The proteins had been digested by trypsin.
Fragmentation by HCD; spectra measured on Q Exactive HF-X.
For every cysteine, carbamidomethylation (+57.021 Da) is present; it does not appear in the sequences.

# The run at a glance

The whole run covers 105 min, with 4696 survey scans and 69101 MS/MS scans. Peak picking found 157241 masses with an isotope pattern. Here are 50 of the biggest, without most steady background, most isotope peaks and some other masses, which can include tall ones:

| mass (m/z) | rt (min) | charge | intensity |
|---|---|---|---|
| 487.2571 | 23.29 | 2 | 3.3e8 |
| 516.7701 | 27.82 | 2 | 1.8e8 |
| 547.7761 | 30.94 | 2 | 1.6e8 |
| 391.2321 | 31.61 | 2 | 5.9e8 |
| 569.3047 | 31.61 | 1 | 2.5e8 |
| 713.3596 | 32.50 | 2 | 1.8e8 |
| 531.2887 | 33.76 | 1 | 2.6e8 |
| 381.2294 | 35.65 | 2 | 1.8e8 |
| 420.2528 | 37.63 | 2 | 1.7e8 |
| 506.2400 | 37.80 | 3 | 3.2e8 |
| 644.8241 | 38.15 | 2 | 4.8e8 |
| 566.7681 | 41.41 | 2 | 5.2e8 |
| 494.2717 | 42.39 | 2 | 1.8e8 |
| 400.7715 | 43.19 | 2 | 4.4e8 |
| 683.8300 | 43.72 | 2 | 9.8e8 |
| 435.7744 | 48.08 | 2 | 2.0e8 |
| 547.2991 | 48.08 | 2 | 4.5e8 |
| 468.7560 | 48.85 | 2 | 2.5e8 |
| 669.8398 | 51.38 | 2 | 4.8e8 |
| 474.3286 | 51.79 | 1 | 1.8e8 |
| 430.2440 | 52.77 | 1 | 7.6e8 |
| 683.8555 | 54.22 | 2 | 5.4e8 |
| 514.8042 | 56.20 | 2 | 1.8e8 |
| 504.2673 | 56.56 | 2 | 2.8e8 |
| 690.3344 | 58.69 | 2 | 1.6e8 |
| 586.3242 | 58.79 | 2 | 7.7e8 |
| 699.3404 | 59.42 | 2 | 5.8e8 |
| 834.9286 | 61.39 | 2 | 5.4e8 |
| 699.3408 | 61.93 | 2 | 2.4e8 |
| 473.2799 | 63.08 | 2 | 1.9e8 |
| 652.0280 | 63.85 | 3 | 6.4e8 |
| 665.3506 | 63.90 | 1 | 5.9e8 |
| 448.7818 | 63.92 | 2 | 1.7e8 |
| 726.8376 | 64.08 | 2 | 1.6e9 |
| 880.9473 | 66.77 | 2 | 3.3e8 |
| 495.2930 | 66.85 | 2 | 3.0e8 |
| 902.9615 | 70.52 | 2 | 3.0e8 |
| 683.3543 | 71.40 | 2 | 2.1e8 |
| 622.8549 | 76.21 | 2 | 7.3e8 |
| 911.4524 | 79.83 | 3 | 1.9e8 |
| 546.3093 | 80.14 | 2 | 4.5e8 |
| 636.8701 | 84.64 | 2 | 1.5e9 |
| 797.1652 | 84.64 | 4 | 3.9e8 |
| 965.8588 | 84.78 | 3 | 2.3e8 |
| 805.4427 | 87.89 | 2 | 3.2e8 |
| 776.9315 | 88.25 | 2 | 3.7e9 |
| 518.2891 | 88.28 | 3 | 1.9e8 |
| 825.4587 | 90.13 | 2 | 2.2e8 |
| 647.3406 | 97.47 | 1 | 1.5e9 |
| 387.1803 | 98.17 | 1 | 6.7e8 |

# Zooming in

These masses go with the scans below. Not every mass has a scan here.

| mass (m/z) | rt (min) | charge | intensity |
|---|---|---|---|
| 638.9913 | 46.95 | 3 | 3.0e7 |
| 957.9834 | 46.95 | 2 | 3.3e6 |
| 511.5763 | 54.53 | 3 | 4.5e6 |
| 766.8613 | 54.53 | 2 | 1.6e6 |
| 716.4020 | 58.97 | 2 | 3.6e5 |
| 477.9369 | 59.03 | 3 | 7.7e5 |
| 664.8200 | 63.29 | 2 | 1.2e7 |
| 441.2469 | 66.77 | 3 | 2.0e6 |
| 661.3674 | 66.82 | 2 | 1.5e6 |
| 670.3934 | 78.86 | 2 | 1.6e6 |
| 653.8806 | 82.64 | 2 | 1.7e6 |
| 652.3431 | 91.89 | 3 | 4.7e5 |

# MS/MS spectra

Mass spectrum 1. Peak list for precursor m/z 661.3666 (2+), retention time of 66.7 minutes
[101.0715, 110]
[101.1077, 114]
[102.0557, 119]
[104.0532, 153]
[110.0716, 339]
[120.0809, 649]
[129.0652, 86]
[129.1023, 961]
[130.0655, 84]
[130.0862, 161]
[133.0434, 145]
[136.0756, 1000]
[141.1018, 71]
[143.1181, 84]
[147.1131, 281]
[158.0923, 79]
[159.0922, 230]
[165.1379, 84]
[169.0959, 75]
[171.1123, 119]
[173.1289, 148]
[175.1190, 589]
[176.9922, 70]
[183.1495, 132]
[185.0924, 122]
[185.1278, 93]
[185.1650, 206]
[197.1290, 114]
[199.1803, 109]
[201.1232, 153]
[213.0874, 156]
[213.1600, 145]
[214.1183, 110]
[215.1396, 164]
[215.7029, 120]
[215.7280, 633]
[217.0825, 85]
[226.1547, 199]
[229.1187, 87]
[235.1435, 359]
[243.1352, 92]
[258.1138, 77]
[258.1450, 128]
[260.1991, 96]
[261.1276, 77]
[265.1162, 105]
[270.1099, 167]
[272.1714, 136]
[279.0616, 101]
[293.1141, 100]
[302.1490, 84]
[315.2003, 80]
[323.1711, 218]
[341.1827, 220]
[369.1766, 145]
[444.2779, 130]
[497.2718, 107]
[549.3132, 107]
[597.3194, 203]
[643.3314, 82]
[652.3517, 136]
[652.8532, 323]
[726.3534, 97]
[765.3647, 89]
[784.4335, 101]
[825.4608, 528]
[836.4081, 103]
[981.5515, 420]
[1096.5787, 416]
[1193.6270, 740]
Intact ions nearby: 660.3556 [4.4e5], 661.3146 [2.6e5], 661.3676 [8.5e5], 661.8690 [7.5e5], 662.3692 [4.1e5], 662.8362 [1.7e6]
Candidate sequences:
  KPDGVYIFNLR, probability 0.99
Ions assigned:
101.1077 → a1+
120.0809 → imm F
136.0756 → imm Y
158.0923 → y1-NH3+
175.1190 → y1+
185.0924 → int. PD-CO
213.0874 → int. PD
226.1547 → b2+
270.1099 → int. PDG
323.1711 → b3-H2O+
341.1827 → b3+
369.1766 → int. PDGV
497.2718 → b5+
549.3132 → y4+
597.3194 → y10++
652.8532 → parent-NH3++
825.4608 → y6+
981.5515 → y8+
1096.5787 → y9+
1193.6270 → y10+

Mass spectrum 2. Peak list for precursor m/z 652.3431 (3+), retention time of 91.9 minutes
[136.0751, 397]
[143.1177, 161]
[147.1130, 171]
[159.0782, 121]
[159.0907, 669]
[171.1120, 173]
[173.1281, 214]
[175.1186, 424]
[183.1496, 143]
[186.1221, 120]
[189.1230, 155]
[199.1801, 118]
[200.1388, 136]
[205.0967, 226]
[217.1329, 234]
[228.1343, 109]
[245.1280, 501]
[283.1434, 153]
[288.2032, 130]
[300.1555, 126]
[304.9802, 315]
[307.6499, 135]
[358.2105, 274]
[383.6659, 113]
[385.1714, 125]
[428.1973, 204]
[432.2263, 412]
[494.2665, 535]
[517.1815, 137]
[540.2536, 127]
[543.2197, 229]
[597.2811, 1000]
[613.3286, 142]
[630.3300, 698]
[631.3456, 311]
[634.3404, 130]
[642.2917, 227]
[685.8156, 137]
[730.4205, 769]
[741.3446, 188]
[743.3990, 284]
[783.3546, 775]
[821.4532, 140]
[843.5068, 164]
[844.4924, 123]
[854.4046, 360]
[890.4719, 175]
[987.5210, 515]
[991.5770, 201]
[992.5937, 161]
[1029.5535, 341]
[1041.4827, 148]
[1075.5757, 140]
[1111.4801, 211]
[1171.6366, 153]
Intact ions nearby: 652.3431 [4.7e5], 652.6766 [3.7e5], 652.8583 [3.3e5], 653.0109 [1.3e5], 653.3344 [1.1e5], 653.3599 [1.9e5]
Candidate sequences:
  KGLNFAVLADAAWGAYMR at M+1, probability 0.99
Ions assigned:
136.0751 → imm Y
143.1177 → int. GL-CO
159.0907 → imm W
171.1120 → int. GL
175.1186 → y1+
186.1221 → b2+
200.1388 → int. LN-CO
228.1343 → int. LN
300.1555 → int. LAD
383.6659 → y6-NH3++
540.2536 → y4+
597.2811 → y5+
613.3286 → b6-H2O+
631.3456 → b6+
730.4205 → b7+
743.3990 → b15++
783.3546 → y6+
843.5068 → b8+
854.4046 → y7+
1029.5535 → b10+
1111.4801 → y10+
1171.6366 → b12+

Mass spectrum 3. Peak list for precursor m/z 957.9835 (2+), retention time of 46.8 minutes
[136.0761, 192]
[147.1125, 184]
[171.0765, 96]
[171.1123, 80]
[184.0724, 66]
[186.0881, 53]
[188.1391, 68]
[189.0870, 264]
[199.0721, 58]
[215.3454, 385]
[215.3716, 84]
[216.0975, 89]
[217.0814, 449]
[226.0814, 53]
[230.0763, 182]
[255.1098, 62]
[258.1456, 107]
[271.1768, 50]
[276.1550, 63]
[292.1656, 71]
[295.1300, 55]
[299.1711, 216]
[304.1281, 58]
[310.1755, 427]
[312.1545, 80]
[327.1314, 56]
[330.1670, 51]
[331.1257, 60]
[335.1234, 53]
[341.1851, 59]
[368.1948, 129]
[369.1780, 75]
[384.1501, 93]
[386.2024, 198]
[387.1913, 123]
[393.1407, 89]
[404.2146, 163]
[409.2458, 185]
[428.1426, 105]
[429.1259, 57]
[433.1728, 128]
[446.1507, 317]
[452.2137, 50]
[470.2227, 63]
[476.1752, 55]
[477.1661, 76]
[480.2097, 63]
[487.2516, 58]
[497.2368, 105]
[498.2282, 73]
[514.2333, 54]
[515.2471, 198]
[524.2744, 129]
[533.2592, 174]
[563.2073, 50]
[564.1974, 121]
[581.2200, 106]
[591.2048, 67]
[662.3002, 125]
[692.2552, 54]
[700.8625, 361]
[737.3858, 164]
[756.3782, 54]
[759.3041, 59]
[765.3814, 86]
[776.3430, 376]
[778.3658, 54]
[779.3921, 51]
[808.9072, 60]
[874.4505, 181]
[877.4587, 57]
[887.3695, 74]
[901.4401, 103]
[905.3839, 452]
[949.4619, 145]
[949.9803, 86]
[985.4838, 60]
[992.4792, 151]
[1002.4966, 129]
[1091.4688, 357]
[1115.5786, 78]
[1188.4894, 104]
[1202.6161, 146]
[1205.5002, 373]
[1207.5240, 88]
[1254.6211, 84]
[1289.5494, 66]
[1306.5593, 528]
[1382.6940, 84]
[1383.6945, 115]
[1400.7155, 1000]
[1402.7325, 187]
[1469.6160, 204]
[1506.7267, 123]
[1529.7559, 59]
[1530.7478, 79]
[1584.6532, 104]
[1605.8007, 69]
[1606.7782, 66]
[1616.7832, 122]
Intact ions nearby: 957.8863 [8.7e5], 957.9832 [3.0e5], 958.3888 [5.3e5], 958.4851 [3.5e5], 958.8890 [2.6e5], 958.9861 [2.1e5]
Candidate sequences:
  LGQSEPTSLQHNVDVYK, probability 0.99
Ions assigned:
136.0761 → imm Y
147.1125 → y1+
171.1123 → b2+
271.1768 → a3+
292.1656 → y2-H2O+
299.1711 → b3+
310.1755 → y2+
368.1948 → b4-H2O+
369.1780 → b4-NH3+
386.2024 → b4+
409.2458 → y3+
487.2516 → a5+
497.2368 → b5-H2O+
515.2471 → b5+
524.2744 → y4+
700.8625 → y12++
737.3858 → y6+
756.3782 → y13-H2O++
765.3814 → y13++
808.9072 → y14++
874.4505 → y7+
901.4401 → y16++
949.4619 → parent-NH3++
985.4838 → y8-NH3+
1002.4966 → y8+
1115.5786 → y9+
1202.6161 → y10+
1382.6940 → y12-H2O+
1383.6945 → y12-NH3+
1400.7155 → y12+
1506.7267 → b14+
1529.7559 → y13+
1530.7478 → y13+ isotope
1605.8007 → b15+
1616.7832 → y14+

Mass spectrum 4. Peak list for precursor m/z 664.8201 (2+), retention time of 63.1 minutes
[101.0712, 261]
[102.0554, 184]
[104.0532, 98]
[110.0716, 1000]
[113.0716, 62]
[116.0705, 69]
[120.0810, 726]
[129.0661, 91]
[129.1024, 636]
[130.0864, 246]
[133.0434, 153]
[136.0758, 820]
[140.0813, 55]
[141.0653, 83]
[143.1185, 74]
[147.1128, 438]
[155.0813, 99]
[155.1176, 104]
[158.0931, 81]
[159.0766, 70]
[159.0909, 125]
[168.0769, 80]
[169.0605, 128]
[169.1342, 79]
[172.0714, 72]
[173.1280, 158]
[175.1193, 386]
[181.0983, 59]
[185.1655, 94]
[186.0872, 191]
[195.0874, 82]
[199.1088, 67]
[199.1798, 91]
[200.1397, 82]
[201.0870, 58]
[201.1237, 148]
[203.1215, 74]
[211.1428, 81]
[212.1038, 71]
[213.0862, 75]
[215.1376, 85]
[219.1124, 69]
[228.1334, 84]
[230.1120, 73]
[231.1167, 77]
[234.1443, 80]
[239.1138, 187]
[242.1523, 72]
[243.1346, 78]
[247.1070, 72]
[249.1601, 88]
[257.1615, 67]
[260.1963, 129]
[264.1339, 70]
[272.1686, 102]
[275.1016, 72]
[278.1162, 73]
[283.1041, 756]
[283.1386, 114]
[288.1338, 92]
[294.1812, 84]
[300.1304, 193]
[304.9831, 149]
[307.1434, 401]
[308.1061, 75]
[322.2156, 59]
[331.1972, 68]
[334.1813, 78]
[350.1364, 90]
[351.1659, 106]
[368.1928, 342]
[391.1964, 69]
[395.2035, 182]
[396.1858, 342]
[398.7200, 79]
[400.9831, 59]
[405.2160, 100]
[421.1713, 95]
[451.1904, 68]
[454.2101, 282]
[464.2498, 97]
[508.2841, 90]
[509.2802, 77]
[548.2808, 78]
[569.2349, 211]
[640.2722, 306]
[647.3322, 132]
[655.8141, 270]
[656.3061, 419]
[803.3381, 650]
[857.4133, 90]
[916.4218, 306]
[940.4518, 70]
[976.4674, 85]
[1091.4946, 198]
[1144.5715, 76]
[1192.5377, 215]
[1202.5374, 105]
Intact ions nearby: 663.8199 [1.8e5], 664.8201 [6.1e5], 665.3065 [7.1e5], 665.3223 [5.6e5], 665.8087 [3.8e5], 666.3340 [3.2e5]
Candidate sequences:
  QGNLLYADFCK, probability 0.99
Ions assigned:
101.0712 → a1+
120.0810 → imm F
129.1024 → y1-H2O+
130.0864 → y1-NH3+
133.0434 → imm C(cam)
136.0758 → imm Y
147.1128 → y1+
158.0931 → a2+
168.0769 → b2-H2O+
169.0605 → b2-NH3+
172.0714 → int. GN
186.0872 → b2+
200.1397 → int. NL-CO
228.1334 → int. NL
283.1041 → b3-NH3+
300.1304 → b3+
307.1434 → y2+
308.1061 → int. FC
350.1364 → int. YAD
395.2035 → b4-H2O+
396.1858 → b4-NH3+
454.2101 → y3+
508.2841 → b5-H2O+
569.2349 → y4+
640.2722 → y5+
655.8141 → parent-H2O++
656.3061 → parent-NH3++
803.3381 → y6+
857.4133 → b8-H2O+
916.4218 → y7+

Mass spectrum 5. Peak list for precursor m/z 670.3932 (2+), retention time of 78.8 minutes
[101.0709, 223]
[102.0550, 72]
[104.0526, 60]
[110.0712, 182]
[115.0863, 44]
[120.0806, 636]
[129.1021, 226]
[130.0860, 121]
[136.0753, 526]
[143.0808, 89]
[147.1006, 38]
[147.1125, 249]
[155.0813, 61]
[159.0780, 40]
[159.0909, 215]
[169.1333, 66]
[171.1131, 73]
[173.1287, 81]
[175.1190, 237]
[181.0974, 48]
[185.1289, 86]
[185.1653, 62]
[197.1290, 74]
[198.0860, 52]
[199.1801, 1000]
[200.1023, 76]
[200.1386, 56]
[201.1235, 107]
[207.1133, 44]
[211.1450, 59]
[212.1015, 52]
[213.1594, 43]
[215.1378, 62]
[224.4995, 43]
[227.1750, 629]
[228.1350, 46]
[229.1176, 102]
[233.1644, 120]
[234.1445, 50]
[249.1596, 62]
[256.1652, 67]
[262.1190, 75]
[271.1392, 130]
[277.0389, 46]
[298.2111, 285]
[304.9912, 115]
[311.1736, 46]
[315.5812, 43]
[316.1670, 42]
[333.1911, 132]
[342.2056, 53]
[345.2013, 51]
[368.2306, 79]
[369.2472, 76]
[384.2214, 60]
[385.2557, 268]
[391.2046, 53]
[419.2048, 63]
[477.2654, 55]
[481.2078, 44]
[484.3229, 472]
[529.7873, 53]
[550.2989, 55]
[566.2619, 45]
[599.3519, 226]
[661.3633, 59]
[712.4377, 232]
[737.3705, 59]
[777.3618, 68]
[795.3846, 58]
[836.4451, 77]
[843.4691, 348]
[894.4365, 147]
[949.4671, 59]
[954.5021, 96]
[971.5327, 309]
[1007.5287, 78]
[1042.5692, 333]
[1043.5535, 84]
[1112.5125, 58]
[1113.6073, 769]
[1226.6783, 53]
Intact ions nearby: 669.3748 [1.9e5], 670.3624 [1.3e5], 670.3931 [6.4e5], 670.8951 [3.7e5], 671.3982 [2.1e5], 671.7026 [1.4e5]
Candidate sequences:
  LIAAQMLDVPIR, probability 0.99
Ions assigned:
101.0709 → imm Q
104.0526 → imm M
115.0863 → int. AA-CO
143.0808 → int. AA
169.1333 → int. VP-CO
175.1190 → y1+
185.1289 → int. IA
197.1290 → int. VP
199.1801 → a2+
200.1023 → int. AQ
201.1235 → int. LD-CO
211.1450 → int. PI
227.1750 → b2+
229.1176 → int. LD
256.1652 → int. IAA
271.1392 → int. AAQ
298.2111 → b3+
368.2306 → y3-NH3+
369.2472 → b4+
384.2214 → int. IAAQ
385.2557 → y3+
477.2654 → y8-H2O++
484.3229 → y4+
599.3519 → y5+
712.4377 → y6+
843.4691 → y7+
954.5021 → y8-NH3+
971.5327 → y8+
1042.5692 → y9+
1113.6073 → y10+
1226.6783 → y11+

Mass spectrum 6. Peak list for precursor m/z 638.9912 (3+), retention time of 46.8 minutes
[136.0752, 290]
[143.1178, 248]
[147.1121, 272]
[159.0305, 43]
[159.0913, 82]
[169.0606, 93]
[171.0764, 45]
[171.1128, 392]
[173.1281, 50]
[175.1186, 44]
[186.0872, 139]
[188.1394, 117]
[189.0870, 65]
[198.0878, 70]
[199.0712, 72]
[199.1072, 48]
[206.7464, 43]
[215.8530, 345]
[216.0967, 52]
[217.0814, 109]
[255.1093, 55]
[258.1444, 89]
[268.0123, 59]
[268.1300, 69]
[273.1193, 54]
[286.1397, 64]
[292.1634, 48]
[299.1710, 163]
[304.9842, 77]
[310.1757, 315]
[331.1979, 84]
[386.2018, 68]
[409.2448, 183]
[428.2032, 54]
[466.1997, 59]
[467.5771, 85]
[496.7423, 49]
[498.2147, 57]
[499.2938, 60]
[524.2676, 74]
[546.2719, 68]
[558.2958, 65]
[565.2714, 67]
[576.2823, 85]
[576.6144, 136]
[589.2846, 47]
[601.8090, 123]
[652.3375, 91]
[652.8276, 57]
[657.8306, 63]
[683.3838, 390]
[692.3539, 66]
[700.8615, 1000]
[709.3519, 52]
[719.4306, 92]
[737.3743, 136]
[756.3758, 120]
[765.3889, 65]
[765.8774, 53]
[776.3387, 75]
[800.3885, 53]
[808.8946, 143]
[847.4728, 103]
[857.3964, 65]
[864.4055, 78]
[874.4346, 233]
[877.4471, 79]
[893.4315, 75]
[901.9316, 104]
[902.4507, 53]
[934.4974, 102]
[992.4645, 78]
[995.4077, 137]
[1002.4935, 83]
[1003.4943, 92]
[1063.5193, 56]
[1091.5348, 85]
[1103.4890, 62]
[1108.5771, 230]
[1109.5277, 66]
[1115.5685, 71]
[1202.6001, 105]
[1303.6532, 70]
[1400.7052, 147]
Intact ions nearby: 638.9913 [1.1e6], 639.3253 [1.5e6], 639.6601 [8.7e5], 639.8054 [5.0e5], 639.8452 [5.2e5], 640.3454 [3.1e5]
The same neutral mass as scan 3, in a different charge state and at about the same time. The peaks in common include that scan's y7+, y8+, y9+, y10+, y12+, y12++, y13++ and y14++.
Candidate sequences:
  LGQSEPTSLQHNVDVYK, probability 0.99
Ions assigned:
136.0752 → imm Y
143.1178 → a2+
147.1121 → y1+
171.0764 → int. TS-H2O
171.1128 → b2+
186.0872 → int. GQ
189.0870 → int. TS
198.0878 → int. QS-H2O
199.0712 → int. SE-H2O
199.1072 → int. PT
216.0967 → int. QS
217.0814 → int. SE
255.1093 → int. GQS-H2O
268.1300 → int. PTS-H2O
273.1193 → int. GQS
286.1397 → int. PTS
292.1634 → y2-H2O+
299.1710 → b3+
310.1757 → y2+
386.2018 → b4+
409.2448 → y3+
466.1997 → int. HNVD
498.2147 → b5-NH3+
524.2676 → y4+
558.2958 → y9++
601.8090 → y10++
652.3375 → y11++
692.3539 → y12-NH3++
700.8615 → y12++
737.3743 → y6+
756.3758 → y13-H2O++
765.3889 → y13++
800.3885 → b8+
808.8946 → y14++
864.4055 → y15-NH3++
874.4346 → y7+
1002.4935 → y8+
1003.4943 → y8+ isotope
1115.5685 → y9+
1202.6001 → y10+
1303.6532 → y11+
1400.7052 → y12+

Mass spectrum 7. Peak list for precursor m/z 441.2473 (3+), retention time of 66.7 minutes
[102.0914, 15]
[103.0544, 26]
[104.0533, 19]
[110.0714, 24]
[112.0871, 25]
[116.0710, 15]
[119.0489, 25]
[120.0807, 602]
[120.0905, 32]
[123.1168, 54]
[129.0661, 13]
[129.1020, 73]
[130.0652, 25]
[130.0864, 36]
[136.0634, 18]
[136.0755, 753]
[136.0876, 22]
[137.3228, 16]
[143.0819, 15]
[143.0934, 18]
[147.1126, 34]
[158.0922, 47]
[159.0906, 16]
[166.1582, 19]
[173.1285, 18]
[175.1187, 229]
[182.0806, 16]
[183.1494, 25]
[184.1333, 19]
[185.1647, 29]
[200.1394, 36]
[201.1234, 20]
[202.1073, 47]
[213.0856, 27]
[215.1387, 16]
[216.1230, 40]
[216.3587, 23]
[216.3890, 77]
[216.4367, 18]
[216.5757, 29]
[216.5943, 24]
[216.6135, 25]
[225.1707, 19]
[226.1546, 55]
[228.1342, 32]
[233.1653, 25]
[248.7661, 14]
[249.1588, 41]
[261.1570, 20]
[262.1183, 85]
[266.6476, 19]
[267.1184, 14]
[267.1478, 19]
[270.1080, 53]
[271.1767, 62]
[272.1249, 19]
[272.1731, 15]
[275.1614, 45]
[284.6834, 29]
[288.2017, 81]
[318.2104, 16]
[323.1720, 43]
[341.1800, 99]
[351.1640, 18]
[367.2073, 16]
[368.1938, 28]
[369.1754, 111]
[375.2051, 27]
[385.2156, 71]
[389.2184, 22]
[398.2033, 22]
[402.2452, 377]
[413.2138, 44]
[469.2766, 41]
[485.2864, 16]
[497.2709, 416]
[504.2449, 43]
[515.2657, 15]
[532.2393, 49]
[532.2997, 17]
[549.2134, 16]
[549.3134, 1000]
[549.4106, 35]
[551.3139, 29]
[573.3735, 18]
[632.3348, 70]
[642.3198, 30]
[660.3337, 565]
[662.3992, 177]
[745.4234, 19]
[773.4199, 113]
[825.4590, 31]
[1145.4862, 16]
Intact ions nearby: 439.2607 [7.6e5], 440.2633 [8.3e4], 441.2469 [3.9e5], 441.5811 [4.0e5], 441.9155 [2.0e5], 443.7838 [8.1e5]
Same neutral mass as scan 1, at another charge and at about the same time. Shared peaks include that scan's b2+, b3+, b5+, y1+, y4+ and y6+.
Candidate sequences:
  KPDGVYIFNLR, probability 0.99
Ions assigned:
112.0871 → imm R-NH3
120.0807 → imm F
136.0755 → imm Y
158.0922 → y1-NH3+
175.1187 → y1+
200.1394 → int. NL-CO
213.0856 → int. PD
226.1546 → b2+
228.1342 → int. NL
233.1653 → int. IF-CO
261.1570 → int. IF
262.1183 → int. FN
266.6476 → y4-NH3++
270.1080 → int. PDG
271.1767 → y2-NH3+
272.1249 → int. DGV
275.1614 → y4++
288.2017 → y2+
323.1720 → b3-H2O+
341.1800 → b3+
369.1754 → int. PDGV
375.2051 → int. IFN
385.2156 → y3-NH3+
398.2033 → b4+
402.2452 → y3+
469.2766 → a5+
497.2709 → b5+
532.2393 → int. PDGVY
549.3134 → y4+
632.3348 → a6+
642.3198 → b6-H2O+
660.3337 → b6+
662.3992 → y5+
745.4234 → a7+
773.4199 → b7+
825.4590 → y6+

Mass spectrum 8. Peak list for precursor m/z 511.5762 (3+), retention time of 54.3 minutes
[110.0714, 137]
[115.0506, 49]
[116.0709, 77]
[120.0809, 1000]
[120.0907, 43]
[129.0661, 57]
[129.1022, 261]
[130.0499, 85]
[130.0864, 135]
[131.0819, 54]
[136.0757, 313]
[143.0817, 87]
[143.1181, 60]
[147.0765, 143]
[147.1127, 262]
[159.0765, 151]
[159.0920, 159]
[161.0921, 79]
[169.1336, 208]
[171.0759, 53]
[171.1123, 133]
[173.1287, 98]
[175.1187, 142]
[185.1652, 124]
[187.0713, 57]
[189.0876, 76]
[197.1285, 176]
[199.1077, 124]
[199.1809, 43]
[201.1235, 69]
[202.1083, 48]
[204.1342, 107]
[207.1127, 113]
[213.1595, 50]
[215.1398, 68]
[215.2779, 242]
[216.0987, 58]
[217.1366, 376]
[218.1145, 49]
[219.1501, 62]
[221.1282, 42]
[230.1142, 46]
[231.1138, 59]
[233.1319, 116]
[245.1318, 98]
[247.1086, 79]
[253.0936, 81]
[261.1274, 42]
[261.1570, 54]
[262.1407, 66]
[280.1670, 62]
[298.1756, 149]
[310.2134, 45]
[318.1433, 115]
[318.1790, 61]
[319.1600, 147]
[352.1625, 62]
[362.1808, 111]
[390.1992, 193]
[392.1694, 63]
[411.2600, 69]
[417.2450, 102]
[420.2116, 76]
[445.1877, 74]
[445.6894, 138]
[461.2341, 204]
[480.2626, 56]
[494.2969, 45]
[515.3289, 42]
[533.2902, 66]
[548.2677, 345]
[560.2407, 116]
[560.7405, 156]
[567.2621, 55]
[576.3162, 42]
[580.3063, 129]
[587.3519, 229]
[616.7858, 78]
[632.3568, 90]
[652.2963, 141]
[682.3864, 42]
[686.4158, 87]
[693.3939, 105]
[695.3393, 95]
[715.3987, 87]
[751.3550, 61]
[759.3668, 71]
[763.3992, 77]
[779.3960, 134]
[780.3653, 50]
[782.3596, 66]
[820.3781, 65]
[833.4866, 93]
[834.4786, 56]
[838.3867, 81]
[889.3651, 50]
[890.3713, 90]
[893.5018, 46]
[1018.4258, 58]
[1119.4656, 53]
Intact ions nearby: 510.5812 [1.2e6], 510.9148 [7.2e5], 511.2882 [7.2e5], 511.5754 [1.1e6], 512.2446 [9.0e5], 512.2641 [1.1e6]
Candidate sequences:
  GGWVHDVSFSAAGDK, probability 0.99
Ions assigned:
110.0714 → imm H
115.0506 → b2+
120.0809 → imm F
129.1022 → y1-H2O+
130.0864 → y1-NH3+
147.1127 → y1+
159.0920 → imm W
230.1142 → int. SAA
262.1407 → y2+
319.1600 → y3+
352.1625 → int. VHD
390.1992 → y4+
461.2341 → y5+
548.2677 → y6+
567.2621 → y11++
652.2963 → b6+
695.3393 → y7+
751.3550 → b7+
782.3596 → y8+
820.3781 → b8-H2O+
838.3867 → b8+

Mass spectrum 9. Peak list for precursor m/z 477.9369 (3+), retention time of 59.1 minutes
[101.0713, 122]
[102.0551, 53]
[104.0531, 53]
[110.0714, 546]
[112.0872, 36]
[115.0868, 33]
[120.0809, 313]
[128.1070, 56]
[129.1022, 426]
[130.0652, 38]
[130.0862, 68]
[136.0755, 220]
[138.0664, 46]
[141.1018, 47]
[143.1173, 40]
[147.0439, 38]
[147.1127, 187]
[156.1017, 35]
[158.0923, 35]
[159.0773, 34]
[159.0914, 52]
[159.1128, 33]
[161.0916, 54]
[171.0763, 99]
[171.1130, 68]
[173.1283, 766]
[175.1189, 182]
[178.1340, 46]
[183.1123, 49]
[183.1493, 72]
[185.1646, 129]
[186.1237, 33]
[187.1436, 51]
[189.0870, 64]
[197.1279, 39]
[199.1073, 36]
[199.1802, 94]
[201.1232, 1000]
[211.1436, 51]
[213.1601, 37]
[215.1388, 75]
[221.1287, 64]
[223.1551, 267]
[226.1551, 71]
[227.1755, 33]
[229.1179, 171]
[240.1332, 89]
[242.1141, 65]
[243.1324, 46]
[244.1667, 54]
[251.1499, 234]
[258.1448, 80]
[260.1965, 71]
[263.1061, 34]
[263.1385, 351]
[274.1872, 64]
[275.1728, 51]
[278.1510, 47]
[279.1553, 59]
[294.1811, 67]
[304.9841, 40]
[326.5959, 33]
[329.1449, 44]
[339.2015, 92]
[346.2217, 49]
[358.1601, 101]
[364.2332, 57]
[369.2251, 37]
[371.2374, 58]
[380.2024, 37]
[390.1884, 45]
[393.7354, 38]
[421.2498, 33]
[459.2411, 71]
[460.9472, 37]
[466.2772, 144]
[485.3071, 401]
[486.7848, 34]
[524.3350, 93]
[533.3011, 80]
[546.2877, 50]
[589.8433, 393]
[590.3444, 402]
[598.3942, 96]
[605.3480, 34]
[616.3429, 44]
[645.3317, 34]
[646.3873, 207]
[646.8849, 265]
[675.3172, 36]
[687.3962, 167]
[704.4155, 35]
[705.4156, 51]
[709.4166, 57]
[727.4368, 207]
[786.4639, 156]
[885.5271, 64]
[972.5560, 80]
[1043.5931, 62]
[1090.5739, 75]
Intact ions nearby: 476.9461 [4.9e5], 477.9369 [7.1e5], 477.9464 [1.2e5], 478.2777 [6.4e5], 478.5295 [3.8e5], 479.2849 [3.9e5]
Candidate sequences:
  TVTSASVVYHLVR, probability 0.99
Ions assigned:
110.0714 → imm H
112.0872 → imm R-NH3
136.0755 → imm Y
158.0923 → y1-NH3+
173.1283 → a2+
175.1189 → y1+
183.1123 → b2-H2O+
201.1232 → b2+
240.1332 → int. ASV-H2O
258.1448 → int. ASV
274.1872 → y2+
393.7354 → y6++
486.7848 → y8++
524.3350 → y4+
616.3429 → y11++
687.3962 → y5+
786.4639 → y6+
885.5271 → y7+
972.5560 → y8+
1043.5931 → y9+

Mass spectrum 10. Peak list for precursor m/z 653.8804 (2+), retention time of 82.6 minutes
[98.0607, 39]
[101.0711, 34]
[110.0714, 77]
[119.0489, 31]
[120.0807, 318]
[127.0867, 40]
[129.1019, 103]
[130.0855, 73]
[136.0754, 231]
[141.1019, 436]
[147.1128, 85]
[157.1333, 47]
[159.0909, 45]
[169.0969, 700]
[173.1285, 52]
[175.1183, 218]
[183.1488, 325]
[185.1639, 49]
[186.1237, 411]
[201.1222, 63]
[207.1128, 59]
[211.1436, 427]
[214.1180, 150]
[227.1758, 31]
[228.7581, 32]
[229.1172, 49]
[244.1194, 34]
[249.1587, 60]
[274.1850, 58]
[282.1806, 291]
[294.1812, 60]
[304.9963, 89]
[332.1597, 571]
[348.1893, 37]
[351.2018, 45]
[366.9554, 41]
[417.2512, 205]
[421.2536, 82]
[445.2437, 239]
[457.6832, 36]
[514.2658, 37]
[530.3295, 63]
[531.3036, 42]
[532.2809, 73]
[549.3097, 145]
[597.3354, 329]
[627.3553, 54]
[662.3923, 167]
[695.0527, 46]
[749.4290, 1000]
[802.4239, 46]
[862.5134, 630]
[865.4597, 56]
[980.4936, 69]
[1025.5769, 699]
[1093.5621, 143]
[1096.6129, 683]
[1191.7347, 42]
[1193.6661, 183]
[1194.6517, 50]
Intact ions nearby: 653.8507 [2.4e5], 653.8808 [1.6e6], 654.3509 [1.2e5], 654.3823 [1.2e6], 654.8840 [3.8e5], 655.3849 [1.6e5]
Candidate sequences:
  LPAYLSIQFVR, probability 0.99
Ions assigned:
101.0711 → imm Q
120.0807 → imm F
136.0754 → imm Y
141.1019 → int. PA-CO
169.0969 → int. PA
173.1285 → int. LS-CO
175.1183 → y1+
183.1488 → a2+
201.1222 → int. LS
211.1436 → b2+
274.1850 → y2+
282.1806 → b3+
332.1597 → int. PAY
348.1893 → int. AYL
417.2512 → a4+
421.2536 → y3+
445.2437 → b4+
531.3036 → y4-H2O+
532.2809 → y4-NH3+
549.3097 → y4+
597.3354 → y10++
662.3923 → y5+
749.4290 → y6+
862.5134 → y7+
1025.5769 → y8+
1096.6129 → y9+
1193.6661 → y10+

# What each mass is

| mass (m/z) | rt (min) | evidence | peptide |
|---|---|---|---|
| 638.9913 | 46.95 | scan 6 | LGQSEPTSLQHNVDVYK |
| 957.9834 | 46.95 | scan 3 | LGQSEPTSLQHNVDVYK |
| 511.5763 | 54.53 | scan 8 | GGWVHDVSFSAAGDK |
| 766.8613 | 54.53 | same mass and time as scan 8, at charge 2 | GGWVHDVSFSAAGDK |
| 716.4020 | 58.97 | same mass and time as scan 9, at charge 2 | TVTSASVVYHLVR |
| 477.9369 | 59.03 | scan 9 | TVTSASVVYHLVR |
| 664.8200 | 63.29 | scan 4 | QGNLLYADFCK |
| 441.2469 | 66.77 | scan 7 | KPDGVYIFNLR |
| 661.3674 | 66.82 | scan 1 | KPDGVYIFNLR |
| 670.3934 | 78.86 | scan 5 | LIAAQMLDVPIR |
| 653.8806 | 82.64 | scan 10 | LPAYLSIQFVR |
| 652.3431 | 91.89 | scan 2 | KGLNFAVLADAAWGAYMR at M+1 |